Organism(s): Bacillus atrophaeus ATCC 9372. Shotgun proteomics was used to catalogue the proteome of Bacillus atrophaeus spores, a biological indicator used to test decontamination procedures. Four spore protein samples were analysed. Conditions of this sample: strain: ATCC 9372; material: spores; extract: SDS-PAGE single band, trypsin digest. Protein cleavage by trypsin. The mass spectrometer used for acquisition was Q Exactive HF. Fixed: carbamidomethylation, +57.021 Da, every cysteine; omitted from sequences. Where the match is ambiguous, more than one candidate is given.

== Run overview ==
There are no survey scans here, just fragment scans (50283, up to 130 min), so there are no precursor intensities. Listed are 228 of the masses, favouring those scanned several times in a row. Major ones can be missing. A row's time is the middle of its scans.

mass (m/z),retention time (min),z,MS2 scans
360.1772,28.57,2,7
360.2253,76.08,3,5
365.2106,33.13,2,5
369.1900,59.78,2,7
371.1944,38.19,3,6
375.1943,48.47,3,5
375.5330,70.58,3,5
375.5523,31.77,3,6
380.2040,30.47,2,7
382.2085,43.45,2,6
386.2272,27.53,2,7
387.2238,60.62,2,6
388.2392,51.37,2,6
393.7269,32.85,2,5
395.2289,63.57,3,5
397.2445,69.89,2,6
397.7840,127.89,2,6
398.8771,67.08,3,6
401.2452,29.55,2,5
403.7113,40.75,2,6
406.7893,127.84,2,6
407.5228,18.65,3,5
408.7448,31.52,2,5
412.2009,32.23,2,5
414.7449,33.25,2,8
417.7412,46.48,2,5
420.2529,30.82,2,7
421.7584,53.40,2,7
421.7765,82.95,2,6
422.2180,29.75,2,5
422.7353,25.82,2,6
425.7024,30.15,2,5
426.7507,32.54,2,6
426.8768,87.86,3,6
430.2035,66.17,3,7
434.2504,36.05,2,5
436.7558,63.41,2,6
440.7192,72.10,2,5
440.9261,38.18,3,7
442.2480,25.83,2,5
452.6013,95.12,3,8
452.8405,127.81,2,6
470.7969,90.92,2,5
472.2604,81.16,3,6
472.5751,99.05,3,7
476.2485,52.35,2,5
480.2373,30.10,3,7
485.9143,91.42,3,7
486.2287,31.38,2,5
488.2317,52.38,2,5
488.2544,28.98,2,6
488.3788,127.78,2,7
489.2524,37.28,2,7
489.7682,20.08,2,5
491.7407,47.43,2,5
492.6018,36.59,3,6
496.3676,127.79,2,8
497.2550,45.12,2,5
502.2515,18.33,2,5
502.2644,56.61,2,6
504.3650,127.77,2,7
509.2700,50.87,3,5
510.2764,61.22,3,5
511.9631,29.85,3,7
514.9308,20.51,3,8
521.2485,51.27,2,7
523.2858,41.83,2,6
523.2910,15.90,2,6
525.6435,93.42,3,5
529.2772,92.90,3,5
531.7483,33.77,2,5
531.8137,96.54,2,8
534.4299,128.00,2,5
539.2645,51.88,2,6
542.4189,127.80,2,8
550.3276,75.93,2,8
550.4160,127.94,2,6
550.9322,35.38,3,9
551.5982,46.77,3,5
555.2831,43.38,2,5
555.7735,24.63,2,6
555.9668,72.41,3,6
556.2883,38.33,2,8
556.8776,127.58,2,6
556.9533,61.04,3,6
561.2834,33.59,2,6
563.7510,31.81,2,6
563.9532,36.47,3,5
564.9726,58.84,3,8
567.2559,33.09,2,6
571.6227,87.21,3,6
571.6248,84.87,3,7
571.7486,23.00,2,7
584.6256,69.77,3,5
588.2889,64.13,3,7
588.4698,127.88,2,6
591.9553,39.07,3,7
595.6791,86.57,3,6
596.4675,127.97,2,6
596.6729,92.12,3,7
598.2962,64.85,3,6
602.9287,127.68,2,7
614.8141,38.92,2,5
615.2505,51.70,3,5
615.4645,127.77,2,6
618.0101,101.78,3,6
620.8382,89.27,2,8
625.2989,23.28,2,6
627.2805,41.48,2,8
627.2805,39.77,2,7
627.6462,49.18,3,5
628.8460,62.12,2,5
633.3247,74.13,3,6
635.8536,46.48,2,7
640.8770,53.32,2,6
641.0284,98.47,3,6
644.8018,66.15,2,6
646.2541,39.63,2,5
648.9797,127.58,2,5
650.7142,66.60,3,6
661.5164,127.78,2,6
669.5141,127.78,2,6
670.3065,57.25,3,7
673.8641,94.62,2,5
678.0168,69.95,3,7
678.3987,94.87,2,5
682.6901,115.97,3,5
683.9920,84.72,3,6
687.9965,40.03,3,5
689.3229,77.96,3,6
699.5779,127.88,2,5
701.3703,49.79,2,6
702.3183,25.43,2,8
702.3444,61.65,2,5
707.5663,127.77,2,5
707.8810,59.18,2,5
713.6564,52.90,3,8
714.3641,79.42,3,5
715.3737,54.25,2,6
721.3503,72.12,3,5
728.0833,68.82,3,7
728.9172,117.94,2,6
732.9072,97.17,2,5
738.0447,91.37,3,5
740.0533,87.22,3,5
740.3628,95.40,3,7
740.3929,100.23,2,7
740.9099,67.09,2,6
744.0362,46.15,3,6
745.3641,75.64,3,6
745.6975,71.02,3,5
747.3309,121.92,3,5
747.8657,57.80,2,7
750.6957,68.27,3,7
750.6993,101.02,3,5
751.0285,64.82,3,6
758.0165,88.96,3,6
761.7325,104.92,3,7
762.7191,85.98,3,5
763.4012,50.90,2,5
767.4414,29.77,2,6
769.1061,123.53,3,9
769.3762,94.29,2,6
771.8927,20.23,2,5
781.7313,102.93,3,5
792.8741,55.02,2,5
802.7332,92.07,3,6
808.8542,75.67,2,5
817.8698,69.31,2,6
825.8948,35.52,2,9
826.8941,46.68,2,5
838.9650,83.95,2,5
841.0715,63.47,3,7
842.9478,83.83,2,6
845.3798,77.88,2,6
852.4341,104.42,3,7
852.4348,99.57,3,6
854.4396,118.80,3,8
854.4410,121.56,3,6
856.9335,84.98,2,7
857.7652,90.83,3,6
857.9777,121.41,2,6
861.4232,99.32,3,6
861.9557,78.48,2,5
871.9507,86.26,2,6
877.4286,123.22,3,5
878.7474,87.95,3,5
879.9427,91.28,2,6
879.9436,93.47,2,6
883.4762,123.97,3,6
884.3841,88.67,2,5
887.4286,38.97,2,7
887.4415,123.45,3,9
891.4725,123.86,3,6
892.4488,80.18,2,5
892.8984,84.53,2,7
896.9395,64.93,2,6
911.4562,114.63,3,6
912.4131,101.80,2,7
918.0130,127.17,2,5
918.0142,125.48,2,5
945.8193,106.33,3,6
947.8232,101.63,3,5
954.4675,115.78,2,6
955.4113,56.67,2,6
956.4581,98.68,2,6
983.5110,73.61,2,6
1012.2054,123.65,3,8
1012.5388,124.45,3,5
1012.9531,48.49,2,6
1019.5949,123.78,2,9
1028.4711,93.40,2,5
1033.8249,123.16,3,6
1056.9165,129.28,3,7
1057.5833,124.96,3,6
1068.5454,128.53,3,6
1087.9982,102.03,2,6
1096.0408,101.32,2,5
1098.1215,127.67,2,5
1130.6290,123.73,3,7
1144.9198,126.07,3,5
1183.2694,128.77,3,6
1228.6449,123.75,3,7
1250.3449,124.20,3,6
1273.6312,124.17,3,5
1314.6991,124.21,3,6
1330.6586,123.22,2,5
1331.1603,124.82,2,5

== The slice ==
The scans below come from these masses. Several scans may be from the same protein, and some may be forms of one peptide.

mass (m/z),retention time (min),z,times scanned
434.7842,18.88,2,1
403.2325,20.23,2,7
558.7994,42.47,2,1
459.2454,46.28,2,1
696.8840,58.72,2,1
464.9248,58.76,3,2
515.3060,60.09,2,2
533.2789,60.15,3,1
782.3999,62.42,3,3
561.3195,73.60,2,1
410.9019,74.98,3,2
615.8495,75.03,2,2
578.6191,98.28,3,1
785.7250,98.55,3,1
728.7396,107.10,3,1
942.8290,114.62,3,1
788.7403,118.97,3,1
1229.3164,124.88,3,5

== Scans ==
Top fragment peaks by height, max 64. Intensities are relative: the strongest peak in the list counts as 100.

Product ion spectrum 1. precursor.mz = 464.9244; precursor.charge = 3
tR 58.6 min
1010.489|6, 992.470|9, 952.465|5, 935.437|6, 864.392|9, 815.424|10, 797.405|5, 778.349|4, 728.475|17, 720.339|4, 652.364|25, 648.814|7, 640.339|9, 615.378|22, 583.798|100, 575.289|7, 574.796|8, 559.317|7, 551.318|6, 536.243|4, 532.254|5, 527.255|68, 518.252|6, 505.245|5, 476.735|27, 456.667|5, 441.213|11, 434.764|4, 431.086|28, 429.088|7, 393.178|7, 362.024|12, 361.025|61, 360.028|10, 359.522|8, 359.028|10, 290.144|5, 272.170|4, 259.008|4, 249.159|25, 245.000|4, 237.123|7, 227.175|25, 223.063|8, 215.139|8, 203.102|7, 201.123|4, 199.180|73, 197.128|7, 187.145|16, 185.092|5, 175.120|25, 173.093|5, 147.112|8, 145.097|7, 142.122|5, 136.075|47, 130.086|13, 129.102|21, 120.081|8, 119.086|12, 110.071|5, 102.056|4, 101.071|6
Peak identities: 583.798 -> y11(2+); 199.180 -> a2; 527.255 -> y10(2+); 476.735 -> y9(2+); 175.120 -> y1; 227.175 -> b2; 187.145 -> internal-IT-28; 441.213 -> y8(2+); 864.392 -> y8-17; 640.339 -> y12(2+); 120.081 -> imm(F); 215.139 -> internal-IT; 574.796 -> y11-18(2+); 575.289 -> y11-17(2+); 145.097 -> internal-TA-28; 197.128 -> internal-IT-18; 935.437 -> y9-17; 518.252 -> y10-18(2+); 290.144 -> y2; 173.093 -> internal-TA; 952.465 -> y9; 720.339 -> y6-17
Likeliest peptide: LIITASGGSFRDR (very high, 99%)
Protein: 1-deoxy-D-xylulose 5-phosphate reductoisomerase (dxr, A0ABM5LWK5)

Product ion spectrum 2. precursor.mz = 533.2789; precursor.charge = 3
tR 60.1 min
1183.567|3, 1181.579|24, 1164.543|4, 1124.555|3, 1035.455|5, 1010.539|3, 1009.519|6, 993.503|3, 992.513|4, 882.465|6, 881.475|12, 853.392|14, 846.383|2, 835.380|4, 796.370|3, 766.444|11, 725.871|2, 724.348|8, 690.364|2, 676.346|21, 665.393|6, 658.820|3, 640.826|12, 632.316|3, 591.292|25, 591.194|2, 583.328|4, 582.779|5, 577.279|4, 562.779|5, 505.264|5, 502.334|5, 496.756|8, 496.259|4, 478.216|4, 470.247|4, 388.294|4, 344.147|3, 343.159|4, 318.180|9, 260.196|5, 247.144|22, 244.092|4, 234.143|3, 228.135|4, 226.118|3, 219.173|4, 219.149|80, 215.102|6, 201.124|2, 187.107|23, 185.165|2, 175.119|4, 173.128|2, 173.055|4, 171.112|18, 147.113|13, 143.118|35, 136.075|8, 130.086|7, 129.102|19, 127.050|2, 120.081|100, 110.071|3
Peak identities: 120.081 -> imm(F); 219.149 -> a2; 143.118 -> internal-VA-28; 591.292 -> y10(2+); 1181.579 -> y10; 247.144 -> b2; 676.346 -> y12(2+); 129.102 -> y1-18; 171.112 -> internal-VA; 147.113 -> y1; 881.475 -> y7; 640.826 -> y11(2+); 766.444 -> y6; 318.180 -> b3; 496.756 -> y8-17(2+); 136.075 -> imm(Y); 130.086 -> y1-17; 665.393 -> y5; 1009.519 -> y8; 502.334 -> y4; 260.196 -> y2; 582.779 -> y10-17(2+); 505.264 -> y8(2+); 562.779 -> y9(2+); 343.159 -> internal-AVGD; 244.092 -> internal-DQ; 496.259 -> y8-18(2+); 173.055 -> internal-GD; 228.135 -> internal-AVG; 992.513 -> y8-17; 388.294 -> y3; 1164.543 -> y10-17; 632.316 -> y11-17(2+); 1124.555 -> y9; 725.871 -> y13(2+)
Likeliest peptide: FVAVGDQDTYNKLK (very high, 99%)
Protein: 1-deoxy-D-xylulose 5-phosphate reductoisomerase (dxr, A0ABM5LWK5)
Probable second peptide in the scan: DVEFVEDSK/2 at m/z 534.25, with 215.102 -> b2; 234.143 -> y2; 344.147 -> b3; 478.216 -> y4; 577.279 -> y5; 724.348 -> y6; 853.392 -> y7

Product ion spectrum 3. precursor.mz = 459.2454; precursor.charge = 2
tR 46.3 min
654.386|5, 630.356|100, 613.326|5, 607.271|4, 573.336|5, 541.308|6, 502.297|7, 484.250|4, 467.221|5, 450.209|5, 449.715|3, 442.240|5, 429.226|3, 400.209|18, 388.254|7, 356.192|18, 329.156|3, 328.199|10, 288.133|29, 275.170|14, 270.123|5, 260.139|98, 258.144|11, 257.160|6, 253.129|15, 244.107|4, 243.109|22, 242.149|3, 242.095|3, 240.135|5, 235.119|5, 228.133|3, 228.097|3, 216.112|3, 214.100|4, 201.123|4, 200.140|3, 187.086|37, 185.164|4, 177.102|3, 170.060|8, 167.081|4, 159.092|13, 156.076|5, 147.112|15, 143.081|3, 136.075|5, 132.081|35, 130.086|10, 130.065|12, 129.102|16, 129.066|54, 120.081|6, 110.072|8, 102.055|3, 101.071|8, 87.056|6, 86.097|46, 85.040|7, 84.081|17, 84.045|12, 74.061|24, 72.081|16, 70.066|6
Peak identities: 630.356 -> y6; 260.139 -> a2; 129.066 -> internal-GA; 86.097 -> imm(L/I); 288.133 -> b2; 74.061 -> a1; 243.109 -> internal-GAN; 400.209 -> y7-17(2+); 356.192 -> internal-NLQ; 84.081 -> imm(K-17); 129.102 -> y1-18; 147.112 -> y1; 275.170 -> y2; 159.092 -> imm(W); 84.045 -> imm(Q-17); 258.144 -> y2-17; 130.086 -> y1-17; 101.071 -> imm(Q); 502.297 -> y4; 388.254 -> y3; 257.160 -> y2-18; 87.056 -> imm(N); 573.336 -> y5; 613.326 -> y6-17; 270.123 -> b2-18; 244.107 -> internal-WG; 216.112 -> internal-WG-28; 228.133 -> internal-NL; 242.149 -> internal-LQ; 200.140 -> internal-NL-28
Likeliest peptide: TWGANLQK (very high, 99%)
Protein: Large ribosomal subunit protein bL28 (rpmB, A0ABM5LWD5)

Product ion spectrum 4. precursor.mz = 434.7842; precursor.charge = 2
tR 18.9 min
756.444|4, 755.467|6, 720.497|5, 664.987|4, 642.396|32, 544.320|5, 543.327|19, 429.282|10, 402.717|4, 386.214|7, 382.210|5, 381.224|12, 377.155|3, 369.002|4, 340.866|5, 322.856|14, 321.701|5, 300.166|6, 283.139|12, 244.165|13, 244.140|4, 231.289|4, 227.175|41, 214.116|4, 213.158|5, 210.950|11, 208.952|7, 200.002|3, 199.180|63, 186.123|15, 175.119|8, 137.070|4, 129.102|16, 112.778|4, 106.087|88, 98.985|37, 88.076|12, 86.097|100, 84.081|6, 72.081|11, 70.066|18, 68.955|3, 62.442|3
Peak identities: 86.097 -> imm(L/I); 199.180 -> a2; 227.175 -> b2; 642.396 -> y6; 543.327 -> y5; 70.066 -> imm(P); 129.102 -> y1-18; 186.123 -> internal-GK; 244.165 -> y2; 72.081 -> imm(V); 429.282 -> y4; 300.166 -> internal-NGK; 84.081 -> imm(K-17); 213.158 -> internal-LV; 321.701 -> y6(2+); 214.116 -> internal-VN
Likeliest peptide: ILVNGKPK (very high, 99%)
Protein: Large ribosomal subunit protein bL28 (rpmB, A0ABM5LWD5)

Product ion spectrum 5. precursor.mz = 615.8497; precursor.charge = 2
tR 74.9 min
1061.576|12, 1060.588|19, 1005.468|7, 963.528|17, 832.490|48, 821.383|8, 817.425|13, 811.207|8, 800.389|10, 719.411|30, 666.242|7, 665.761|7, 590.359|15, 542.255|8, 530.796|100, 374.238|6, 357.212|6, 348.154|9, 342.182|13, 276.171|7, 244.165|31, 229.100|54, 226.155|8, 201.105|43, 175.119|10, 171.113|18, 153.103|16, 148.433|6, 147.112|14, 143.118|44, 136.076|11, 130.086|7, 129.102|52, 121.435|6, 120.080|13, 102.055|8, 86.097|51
Peak identities: 530.796 -> y9(2+); 229.100 -> internal-PM; 129.102 -> y1-18; 86.097 -> imm(L/I); 832.490 -> y7; 143.118 -> a2; 201.105 -> internal-PM-28; 244.165 -> y2; 719.411 -> y6; 1060.588 -> y9; 171.113 -> b2; 963.528 -> y8; 153.103 -> b2-18; 590.359 -> y5; 147.112 -> y1; 120.080 -> imm(F); 342.182 -> internal-PMI; 348.154 -> internal-EAF; 102.055 -> imm(E); 226.155 -> y2-18; 130.086 -> y1-17; 276.171 -> internal-FK
Likeliest peptide: AVPMIEAFKPK (very high, 99%)
Protein: 1-deoxy-D-xylulose 5-phosphate reductoisomerase (dxr, A0ABM5LWK5)

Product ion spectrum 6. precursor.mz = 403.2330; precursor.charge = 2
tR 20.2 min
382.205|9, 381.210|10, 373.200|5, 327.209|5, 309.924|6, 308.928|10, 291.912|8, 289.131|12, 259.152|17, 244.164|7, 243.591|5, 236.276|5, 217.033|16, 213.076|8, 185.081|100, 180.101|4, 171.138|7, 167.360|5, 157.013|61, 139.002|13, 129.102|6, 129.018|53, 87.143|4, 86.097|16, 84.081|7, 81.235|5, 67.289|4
Peak identities: no assignments
Likeliest peptide: unknown

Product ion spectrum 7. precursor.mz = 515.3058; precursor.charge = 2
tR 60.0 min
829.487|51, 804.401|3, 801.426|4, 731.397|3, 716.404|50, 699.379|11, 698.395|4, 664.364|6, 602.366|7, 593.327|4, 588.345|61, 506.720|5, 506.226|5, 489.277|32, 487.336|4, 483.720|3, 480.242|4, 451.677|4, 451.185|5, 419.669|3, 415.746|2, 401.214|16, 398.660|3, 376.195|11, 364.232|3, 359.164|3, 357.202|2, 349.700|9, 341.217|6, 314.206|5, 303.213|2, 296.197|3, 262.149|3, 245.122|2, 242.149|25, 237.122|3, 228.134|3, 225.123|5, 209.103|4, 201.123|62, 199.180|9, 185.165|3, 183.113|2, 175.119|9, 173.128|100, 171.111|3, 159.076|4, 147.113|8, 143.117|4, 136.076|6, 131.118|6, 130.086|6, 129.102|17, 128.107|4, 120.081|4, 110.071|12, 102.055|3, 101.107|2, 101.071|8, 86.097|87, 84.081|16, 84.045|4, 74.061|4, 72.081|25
Peak identities: 173.128 -> a2; 86.097 -> imm(L/I); 201.123 -> b2; 588.345 -> y5; 829.487 -> y7; 716.404 -> y6; 489.277 -> y4; 72.081 -> imm(V); 242.149 -> internal-IQ; 699.379 -> y6-17; 376.195 -> y3; 349.700 -> y6-18(2+); 175.119 -> y1; 101.071 -> imm(Q); 341.217 -> internal-VIQ; 314.206 -> b3; 74.061 -> a1; 698.395 -> y6-18; 84.045 -> imm(Q-17); 262.149 -> y2; 228.134 -> internal-QV; 359.164 -> y3-17; 296.197 -> b3-18; 183.113 -> b2-18; 245.122 -> y2-17
Likeliest peptide: TVIQVINSR (very high, 99%)
Protein: CotV (BATR1942_03535, A0ABM5LVA3)
Probable second peptide in the scan: LLHAIFGEK/2 at m/z 514.30, with 147.113 -> y1; 364.232 -> b3; 480.242 -> y4; 593.327 -> y5; 664.364 -> y6; 801.426 -> y7

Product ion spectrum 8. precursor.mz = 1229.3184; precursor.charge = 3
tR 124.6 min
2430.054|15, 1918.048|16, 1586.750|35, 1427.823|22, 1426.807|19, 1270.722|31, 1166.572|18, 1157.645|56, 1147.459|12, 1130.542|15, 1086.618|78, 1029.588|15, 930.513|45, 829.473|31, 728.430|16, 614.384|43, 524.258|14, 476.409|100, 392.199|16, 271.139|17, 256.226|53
Peak identities: no assignments
Likeliest peptide: unidentified
A peptide near this m/z would explain some peaks: MLFFIDTANIDEIKEAYELGVLAGVTTNPSLVAK/3 at m/z 1228.31, with 392.199 -> b3; 614.384 -> y6; 728.430 -> y7; 829.473 -> y8; 1029.588 -> y10; 1086.618 -> y11; 1157.645 -> y12

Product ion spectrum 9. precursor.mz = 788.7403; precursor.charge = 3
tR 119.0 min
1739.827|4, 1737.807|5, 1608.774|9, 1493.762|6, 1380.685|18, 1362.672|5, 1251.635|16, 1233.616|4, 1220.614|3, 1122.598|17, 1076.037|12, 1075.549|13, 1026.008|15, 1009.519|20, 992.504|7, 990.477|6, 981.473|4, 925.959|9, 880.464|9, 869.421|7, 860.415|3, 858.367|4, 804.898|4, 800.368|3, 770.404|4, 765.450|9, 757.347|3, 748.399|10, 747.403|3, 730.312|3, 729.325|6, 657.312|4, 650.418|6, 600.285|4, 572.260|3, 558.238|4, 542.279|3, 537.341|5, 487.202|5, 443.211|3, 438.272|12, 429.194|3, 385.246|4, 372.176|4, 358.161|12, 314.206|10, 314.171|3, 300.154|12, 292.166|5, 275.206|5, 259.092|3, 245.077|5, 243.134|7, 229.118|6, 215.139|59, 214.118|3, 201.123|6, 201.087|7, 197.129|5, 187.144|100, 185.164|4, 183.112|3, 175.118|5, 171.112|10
Peak identities: 187.144 -> a2; 215.139 -> b2; 1009.519 -> y8; 1380.685 -> y11; 1122.598 -> y9; 1251.635 -> y10; 1026.008 -> y17(2+); 1075.549 -> y18(2+); 438.272 -> y3; 300.154 -> internal-VAE; 358.161 -> internal-IED; 314.206 -> b3; 171.112 -> internal-VA; 765.450 -> y6; 1608.774 -> y13; 925.959 -> y15(2+); 880.464 -> y7; 243.134 -> internal-EI; 992.504 -> y8-17; 869.421 -> y14(2+); 201.087 -> internal-AE; 229.118 -> internal-DL; 990.477 -> y16(2+); 201.123 -> internal-DL-28; 1493.762 -> y12; 650.418 -> y5; 292.166 -> internal-YK; 197.129 -> b2-18; 487.202 -> internal-EIED; 537.341 -> y4; 245.077 -> internal-ED; 1362.672 -> y11-18; 275.206 -> y2; 804.898 -> y13(2+); 372.176 -> internal-EIE; 385.246 -> b4; 981.473 -> y16-18(2+); 1233.616 -> y10-18; 747.403 -> y12(2+); 860.415 -> y14-18(2+); 443.211 -> internal-AEIE; 314.171 -> internal-AEI; 259.092 -> internal-EE
Likeliest peptide: TLVAEIEDLEEIEDDLVYKK (very high, 99%)
Protein: Uncharacterized protein (BATR1942_17670, A0ABN3ZE94)

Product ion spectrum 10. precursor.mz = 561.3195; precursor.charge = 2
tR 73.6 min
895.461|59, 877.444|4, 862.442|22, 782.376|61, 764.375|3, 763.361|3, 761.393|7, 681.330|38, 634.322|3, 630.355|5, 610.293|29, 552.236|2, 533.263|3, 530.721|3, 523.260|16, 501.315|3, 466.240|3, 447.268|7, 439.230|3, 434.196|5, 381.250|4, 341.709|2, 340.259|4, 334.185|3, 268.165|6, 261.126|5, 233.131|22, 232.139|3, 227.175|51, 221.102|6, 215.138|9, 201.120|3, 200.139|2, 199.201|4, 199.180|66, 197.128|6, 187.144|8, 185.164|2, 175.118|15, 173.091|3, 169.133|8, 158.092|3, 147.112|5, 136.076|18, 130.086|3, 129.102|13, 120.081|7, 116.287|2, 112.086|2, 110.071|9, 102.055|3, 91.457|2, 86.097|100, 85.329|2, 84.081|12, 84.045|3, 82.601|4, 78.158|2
Against scan 1, this peptide measures about 271.13 Da lighter. Recurring here: scan 1's b2 and y1. Shifted by that mass: that scan's y9 to 681.330 (y7 here).
Peak identities: 86.097 -> imm(L/I); 199.180 -> a2; 782.376 -> y8; 895.461 -> y9; 227.175 -> b2; 681.330 -> y7; 610.293 -> y6; 523.260 -> y5; 175.118 -> y1; 215.138 -> internal-IT; 187.144 -> internal-IT-28; 120.081 -> imm(F); 197.128 -> internal-IT-18; 340.259 -> b3; 877.444 -> y9-18; 173.091 -> internal-TA; 158.092 -> y1-17; 466.240 -> y4; 439.230 -> y9-18(2+); 112.086 -> imm(R-17)
Likeliest peptide: LIITASGGSFR (very high, 99%)
Protein: 1-deoxy-D-xylulose 5-phosphate reductoisomerase (dxr, A0ABM5LWK5)
Probable second peptide in the scan: M[Oxidation]ITMENIVR/2 at m/z 561.79, with 261.126 -> b2; 501.315 -> y4; 630.355 -> y5; 761.393 -> y6; 862.442 -> y7

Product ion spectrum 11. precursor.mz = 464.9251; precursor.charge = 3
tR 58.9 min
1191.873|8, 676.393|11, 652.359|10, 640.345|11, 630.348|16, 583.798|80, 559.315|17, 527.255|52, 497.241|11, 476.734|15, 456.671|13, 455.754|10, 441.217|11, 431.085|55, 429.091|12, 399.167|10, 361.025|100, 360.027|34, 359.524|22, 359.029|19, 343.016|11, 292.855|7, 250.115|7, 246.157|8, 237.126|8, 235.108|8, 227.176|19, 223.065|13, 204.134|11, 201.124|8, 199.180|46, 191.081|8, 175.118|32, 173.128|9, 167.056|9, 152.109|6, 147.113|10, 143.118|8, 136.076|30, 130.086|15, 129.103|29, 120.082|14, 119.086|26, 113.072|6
The same precursor as scan 1 and at about the same time. The peaks in common include scan 1's b2, y1, y8(2+), y9(2+), y10(2+), y11(2+) and y12(2+).
Peak identities: 583.798 -> y11(2+); 527.255 -> y10(2+); 199.180 -> a2; 175.118 -> y1; 227.176 -> b2; 476.734 -> y9(2+); 120.082 -> imm(F); 640.345 -> y12(2+); 441.217 -> y8(2+)
Likeliest peptide: LIITASGGSFRDR (very high, 99%)
Protein: 1-deoxy-D-xylulose 5-phosphate reductoisomerase (dxr, A0ABM5LWK5)

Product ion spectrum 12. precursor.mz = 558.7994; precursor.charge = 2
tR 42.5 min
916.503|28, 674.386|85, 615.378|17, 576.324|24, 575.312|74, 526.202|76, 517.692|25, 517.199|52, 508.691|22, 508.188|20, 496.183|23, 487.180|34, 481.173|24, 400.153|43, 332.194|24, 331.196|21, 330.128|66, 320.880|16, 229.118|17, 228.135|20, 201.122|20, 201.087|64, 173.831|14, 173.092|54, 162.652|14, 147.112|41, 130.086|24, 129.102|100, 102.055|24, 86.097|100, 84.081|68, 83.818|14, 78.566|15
Peak identities: 86.097 -> imm(L/I); 129.102 -> y1-18; 674.386 -> y7; 575.312 -> y6; 84.081 -> imm(K-17); 330.128 -> b3; 201.087 -> b2; 173.092 -> a2; 147.112 -> y1; 916.503 -> y9; 102.055 -> imm(E); 130.086 -> y1-17; 332.194 -> y3; 228.135 -> internal-VQ
Likeliest peptide: AEEIVGSVQGK (very high, 99%)
Protein: ATP phosphoribosyltransferase regulatory subunit (hisZ, A0ABN3ZGF4)

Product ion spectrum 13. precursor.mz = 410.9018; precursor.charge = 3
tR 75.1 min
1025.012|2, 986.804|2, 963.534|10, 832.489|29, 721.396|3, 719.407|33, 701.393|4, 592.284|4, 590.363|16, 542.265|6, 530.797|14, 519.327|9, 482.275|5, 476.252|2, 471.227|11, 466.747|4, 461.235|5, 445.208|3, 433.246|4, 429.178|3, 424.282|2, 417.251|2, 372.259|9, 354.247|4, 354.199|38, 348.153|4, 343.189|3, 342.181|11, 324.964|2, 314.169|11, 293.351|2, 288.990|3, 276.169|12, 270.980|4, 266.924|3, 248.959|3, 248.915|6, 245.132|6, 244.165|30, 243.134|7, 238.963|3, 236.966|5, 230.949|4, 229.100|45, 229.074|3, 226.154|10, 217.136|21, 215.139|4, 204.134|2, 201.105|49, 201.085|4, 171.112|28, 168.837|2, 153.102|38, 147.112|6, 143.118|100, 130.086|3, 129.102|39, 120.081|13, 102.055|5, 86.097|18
The same neutral mass as scan 5, in a different charge state and at about the same time. The peaks in common include scan 5's b2, y1, y2, y5, y6, y7, y8 and y9(2+).
Peak identities: 143.118 -> a2; 201.105 -> internal-PM-28; 229.100 -> internal-PM; 129.102 -> y1-18; 153.102 -> b2-18; 354.199 -> y9(3+); 719.407 -> y6; 244.165 -> y2; 832.489 -> y7; 171.112 -> b2; 217.136 -> internal-MI-28; 86.097 -> imm(L/I); 590.363 -> y5; 530.797 -> y9(2+); 120.081 -> imm(F); 276.169 -> internal-FK; 471.227 -> internal-PMIE; 342.181 -> internal-PMI; 314.169 -> internal-IEA; 963.534 -> y8; 226.154 -> y2-18; 372.259 -> y3; 519.327 -> y4; 243.134 -> internal-IE; 245.132 -> internal-MI; 542.265 -> internal-PMIEA; 147.112 -> y1; 461.235 -> internal-IEAF; 102.055 -> imm(E); 482.275 -> y8(2+); 201.085 -> internal-EA; 701.393 -> y6-18; 348.153 -> internal-EAF; 354.247 -> y3-18; 215.139 -> internal-IE-28; 445.208 -> internal-MIEA; 130.086 -> y1-17; 476.252 -> internal-EAFK
Likeliest peptide: AVPMIEAFKPK (very high, 99%)
Protein: 1-deoxy-D-xylulose 5-phosphate reductoisomerase (dxr, A0ABM5LWK5)

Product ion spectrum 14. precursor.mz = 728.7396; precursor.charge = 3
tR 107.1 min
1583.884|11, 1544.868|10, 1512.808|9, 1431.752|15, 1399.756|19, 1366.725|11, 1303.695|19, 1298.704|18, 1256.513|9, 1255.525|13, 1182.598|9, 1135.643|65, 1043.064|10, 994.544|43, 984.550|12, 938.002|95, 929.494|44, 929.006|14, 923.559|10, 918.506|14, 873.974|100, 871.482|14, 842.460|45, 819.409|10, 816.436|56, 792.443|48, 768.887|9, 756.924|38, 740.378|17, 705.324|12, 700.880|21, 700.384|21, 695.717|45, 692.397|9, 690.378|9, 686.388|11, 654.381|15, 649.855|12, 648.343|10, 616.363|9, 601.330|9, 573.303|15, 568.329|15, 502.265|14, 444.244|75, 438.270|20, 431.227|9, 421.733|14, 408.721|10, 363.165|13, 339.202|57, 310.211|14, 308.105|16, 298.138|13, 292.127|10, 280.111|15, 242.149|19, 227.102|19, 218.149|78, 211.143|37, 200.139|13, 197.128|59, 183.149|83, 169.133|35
Peak identities: 873.974 -> y15(2+); 938.002 -> y16(2+); 183.149 -> internal-PI-28; 218.149 -> y2; 444.244 -> y4; 1135.643 -> y10; 197.128 -> b2; 339.202 -> internal-PIQ; 792.443 -> y14(2+); 695.717 -> y18(3+); 929.494 -> y16-17(2+); 994.544 -> y17(2+); 756.924 -> y13(2+); 211.143 -> internal-PI; 169.133 -> a2; 700.880 -> y12(2+) 13C; 700.384 -> y12(2+); 438.270 -> b4; 242.149 -> internal-IQ; 1399.756 -> y12; 227.102 -> internal-PE; 1298.704 -> y11; 568.329 -> y10(2+); 573.303 -> internal-PIQYA; 654.381 -> y6; 502.265 -> internal-PIQY; 929.006 -> y16-18(2+); 310.211 -> b3; 363.165 -> internal-QYA; 200.139 -> y2-18; 298.138 -> internal-PEA; 649.855 -> y11(2+); 686.388 -> internal-PIQYAL; 1583.884 -> y14; 292.127 -> internal-QY; 923.559 -> y8; 1043.064 -> y18(2+); 1512.808 -> b13-18; 601.330 -> b5
Likeliest peptide: VPIQYALTYPDRLPLPEAK (very high, 99%)
Protein: 1-deoxy-D-xylulose 5-phosphate reductoisomerase (dxr, A0ABM5LWK5)

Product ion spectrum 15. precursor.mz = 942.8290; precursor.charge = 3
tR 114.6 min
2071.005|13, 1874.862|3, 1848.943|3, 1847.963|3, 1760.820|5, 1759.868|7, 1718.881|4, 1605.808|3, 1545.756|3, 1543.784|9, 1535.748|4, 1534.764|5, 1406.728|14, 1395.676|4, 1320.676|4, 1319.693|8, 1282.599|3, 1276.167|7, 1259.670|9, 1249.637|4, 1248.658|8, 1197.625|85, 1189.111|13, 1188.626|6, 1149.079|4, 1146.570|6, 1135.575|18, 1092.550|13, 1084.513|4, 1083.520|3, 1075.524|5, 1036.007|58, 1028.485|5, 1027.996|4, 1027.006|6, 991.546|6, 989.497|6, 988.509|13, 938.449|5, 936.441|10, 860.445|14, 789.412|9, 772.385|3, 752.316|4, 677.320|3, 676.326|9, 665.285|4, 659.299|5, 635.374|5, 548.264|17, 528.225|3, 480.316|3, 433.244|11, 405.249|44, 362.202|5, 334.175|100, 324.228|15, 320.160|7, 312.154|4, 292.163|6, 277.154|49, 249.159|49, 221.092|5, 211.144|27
Peak identities: 334.175 -> b3; 1197.625 -> y22(2+); 1036.007 -> y19(2+); 277.154 -> b2; 249.159 -> a2; 405.249 -> a4; 211.144 -> internal-PL; 1135.575 -> y10; 548.264 -> y5; 324.228 -> internal-PLL; 1406.728 -> y13; 860.445 -> y8; 1092.550 -> y20(2+); 2071.005 -> y19; 1189.111 -> y22-17(2+); 988.509 -> y9; 433.244 -> b4; 676.326 -> y6; 789.412 -> y7; 1543.784 -> y14; 1319.693 -> y12; 1248.658 -> y11; 320.160 -> internal-YGV; 1759.868 -> y16; 1027.006 -> y19-18(2+); 635.374 -> internal-PLLPVD; 659.299 -> y6-17; 362.202 -> y3; 221.092 -> internal-YG; 1149.079 -> y21(2+); 665.285 -> internal-PVDSEH; 312.154 -> internal-PVD; 528.225 -> internal-PVDSE
Likeliest peptide: IYGVPLLPVDSEHSAIFQALQGEQSK (very high, 99%)
Protein: 1-deoxy-D-xylulose 5-phosphate reductoisomerase (dxr, A0ABM5LWK5)

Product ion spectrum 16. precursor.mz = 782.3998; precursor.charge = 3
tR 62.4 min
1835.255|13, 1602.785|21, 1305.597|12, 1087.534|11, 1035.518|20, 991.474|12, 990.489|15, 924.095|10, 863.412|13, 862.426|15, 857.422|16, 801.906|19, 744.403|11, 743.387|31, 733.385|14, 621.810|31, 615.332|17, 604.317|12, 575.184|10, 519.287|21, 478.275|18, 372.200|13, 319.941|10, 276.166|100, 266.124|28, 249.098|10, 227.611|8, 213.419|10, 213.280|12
Peak identities: 276.166 -> y2; 743.387 -> b6; 621.810 -> b11(2+); 266.124 -> b2; 1602.785 -> y14; 519.287 -> y4; 1035.518 -> b18(2+); 801.906 -> y14(2+); 478.275 -> b4; 615.332 -> b5; 857.422 -> y15-17(2+); 862.426 -> y7; 990.489 -> y8; 733.385 -> y6; 372.200 -> b6(2+); 249.098 -> b2-17
Likeliest peptide: HQVIHQPSLSDIQEVDKDTR (very high, 99%)
Protein: 1-deoxy-D-xylulose 5-phosphate reductoisomerase (dxr, A0ABM5LWK5)

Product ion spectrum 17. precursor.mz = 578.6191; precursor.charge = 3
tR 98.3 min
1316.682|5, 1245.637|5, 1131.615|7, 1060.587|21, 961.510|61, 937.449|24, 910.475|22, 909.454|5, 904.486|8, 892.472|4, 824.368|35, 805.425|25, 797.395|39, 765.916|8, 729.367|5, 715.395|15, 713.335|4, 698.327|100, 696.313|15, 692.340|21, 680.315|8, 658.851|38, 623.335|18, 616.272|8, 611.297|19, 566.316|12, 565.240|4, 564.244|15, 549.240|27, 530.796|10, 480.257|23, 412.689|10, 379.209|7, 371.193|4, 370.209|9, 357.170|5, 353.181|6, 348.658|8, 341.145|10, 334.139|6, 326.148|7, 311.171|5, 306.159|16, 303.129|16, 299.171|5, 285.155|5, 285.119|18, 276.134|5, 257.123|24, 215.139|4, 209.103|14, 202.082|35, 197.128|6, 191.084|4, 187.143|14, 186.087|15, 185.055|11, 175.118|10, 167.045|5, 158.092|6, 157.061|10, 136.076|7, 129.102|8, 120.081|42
Peak identities: 698.327 -> y6; 120.081 -> imm(F); 797.395 -> y7; 824.368 -> b7; 549.240 -> b5; 937.449 -> b8; 480.257 -> y4; 910.475 -> y8; 611.297 -> y5; 306.159 -> b3; 696.313 -> b6; 209.103 -> b2; 412.689 -> b7(2+); 175.118 -> y1; 341.145 -> internal-PDQ; 348.658 -> b6(2+); 680.315 -> y6-18; 616.272 -> internal-PDQFQ; 379.209 -> y3; 158.092 -> y1-17; 276.134 -> internal-QF; 909.454 -> a8; 892.472 -> y8-18
Likeliest peptide: AHPDQFQLVSMTFGR (very high, 99%)
Protein: 1-deoxy-D-xylulose 5-phosphate reductoisomerase (dxr, A0ABM5LWK5)
Probable second peptide in the scan: SNTLANAVGVLKEEMR/3 at m/z 577.97, with 202.082 -> b2; 303.129 -> b3; 564.244 -> y4; 692.340 -> y5; 805.425 -> y6; 904.486 -> y7; 961.510 -> y8; 1060.587 -> y9; 1131.615 -> y10

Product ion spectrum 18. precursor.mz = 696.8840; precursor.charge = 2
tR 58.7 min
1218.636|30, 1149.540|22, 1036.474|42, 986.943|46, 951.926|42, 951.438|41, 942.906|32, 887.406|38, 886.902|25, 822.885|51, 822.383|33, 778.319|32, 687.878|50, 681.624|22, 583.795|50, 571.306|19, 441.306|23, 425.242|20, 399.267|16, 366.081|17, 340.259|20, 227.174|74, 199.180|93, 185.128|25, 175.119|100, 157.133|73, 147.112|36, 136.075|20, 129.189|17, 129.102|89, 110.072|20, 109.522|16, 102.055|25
Same neutral mass as scan 11, at another charge and at about the same time. Recurring here: that scan's b2, y1 and y11(2+).
Peak identities: 175.119 -> y1; 199.180 -> a2; 227.174 -> b2; 583.795 -> y11(2+); 687.878 -> precursor-18(2+); 1036.474 -> y10-17; 1218.636 -> b12; 441.306 -> b4; 340.259 -> b3
Likeliest peptide: LIITASGGSFRDR (high, 90%)
Protein: 1-deoxy-D-xylulose 5-phosphate reductoisomerase (dxr, A0ABM5LWK5)

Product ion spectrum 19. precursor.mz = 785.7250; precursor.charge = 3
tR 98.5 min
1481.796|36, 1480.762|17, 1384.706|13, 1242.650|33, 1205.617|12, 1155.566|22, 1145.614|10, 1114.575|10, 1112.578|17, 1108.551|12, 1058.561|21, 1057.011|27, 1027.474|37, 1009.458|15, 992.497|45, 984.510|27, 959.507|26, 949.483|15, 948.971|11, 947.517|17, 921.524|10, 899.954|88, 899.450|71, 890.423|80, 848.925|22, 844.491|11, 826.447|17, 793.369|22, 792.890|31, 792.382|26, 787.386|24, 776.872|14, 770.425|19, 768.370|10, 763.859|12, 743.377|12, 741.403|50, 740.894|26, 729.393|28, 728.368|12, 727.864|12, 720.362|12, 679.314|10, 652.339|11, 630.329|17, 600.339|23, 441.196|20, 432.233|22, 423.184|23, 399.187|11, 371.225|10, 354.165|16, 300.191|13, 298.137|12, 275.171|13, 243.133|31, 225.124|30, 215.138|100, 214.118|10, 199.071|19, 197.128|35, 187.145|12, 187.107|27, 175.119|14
Peak identities: 215.138 -> a2; 899.954 -> y16(2+) 13C; 890.423 -> y8; 899.450 -> y16(2+); 992.497 -> y18(2+); 1027.474 -> y9; 243.133 -> b2; 792.890 -> y14(2+) 13C; 225.124 -> b2-18; 187.107 -> internal-SV; 1057.011 -> y19(2+); 792.382 -> y14(2+); 793.369 -> y7; 1155.566 -> y10; 848.925 -> y15(2+); 441.196 -> b4-18; 354.165 -> b3-18; 1009.458 -> y9-18; 275.171 -> y3; 728.368 -> y13(2+) 13C; 727.864 -> y13(2+); 948.971 -> y17(2+); 679.314 -> y6
Likeliest peptide: ELESVTIEDALKHPNWSMGAK (very high, 99%)
Protein: 1-deoxy-D-xylulose 5-phosphate reductoisomerase (dxr, A0ABM5LWK5)
Probable second peptide in the scan: RFQPIQVDQPSVDESVQILR/3 at m/z 785.42, with 175.119 -> y1; 432.233 -> b3; 770.425 -> b6; 844.491 -> y7; 959.507 -> y8; 1112.578 -> b9; 1145.614 -> y10

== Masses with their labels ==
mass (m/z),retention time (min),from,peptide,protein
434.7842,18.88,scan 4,ILVNGKPK,rpmB
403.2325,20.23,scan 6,unlabelled,-
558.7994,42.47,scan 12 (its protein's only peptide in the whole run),AEEIVGSVQGK,hisZ (rests on one peptide)
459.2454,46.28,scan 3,TWGANLQK,rpmB
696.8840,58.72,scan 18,LIITASGGSFRDR,dxr
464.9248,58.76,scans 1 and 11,LIITASGGSFRDR,dxr
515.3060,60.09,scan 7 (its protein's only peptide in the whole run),TVIQVINSR,CotV (A0ABM5LVA3) (rests on one peptide)
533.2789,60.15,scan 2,FVAVGDQDTYNKLK,dxr
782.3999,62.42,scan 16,HQVIHQPSLSDIQEVDKDTR,dxr
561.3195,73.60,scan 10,LIITASGGSFR,dxr
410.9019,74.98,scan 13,AVPMIEAFKPK,dxr
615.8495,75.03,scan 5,AVPMIEAFKPK,dxr
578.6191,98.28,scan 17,AHPDQFQLVSMTFGR,dxr
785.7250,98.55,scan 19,ELESVTIEDALKHPNWSMGAK,dxr
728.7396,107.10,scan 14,VPIQYALTYPDRLPLPEAK,dxr
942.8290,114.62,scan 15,IYGVPLLPVDSEHSAIFQALQGEQSK,dxr
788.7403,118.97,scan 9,TLVAEIEDLEEIEDDLVYKK,Uncharacterized protein (A0ABN3ZE94)
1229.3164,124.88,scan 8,unlabelled,-

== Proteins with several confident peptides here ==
- Scans 1, 2, 5, 10, 11, 13, 14, 15, 16, 17, 18 and 19: 9 peptides of 1-deoxy-D-xylulose 5-phosphate reductoisomerase (dxr, A0ABM5LWK5). These scans cover residues 23-37, 42-66, 139-164, 169-181, 185-205, 266-284 and 356-375 of its 383 residues.
- Scans 3 and 4: 2 peptides of Large ribosomal subunit protein bL28 (rpmB, A0ABM5LWD5). These scans cover residues 28-35 and 38-45 of its 62 residues.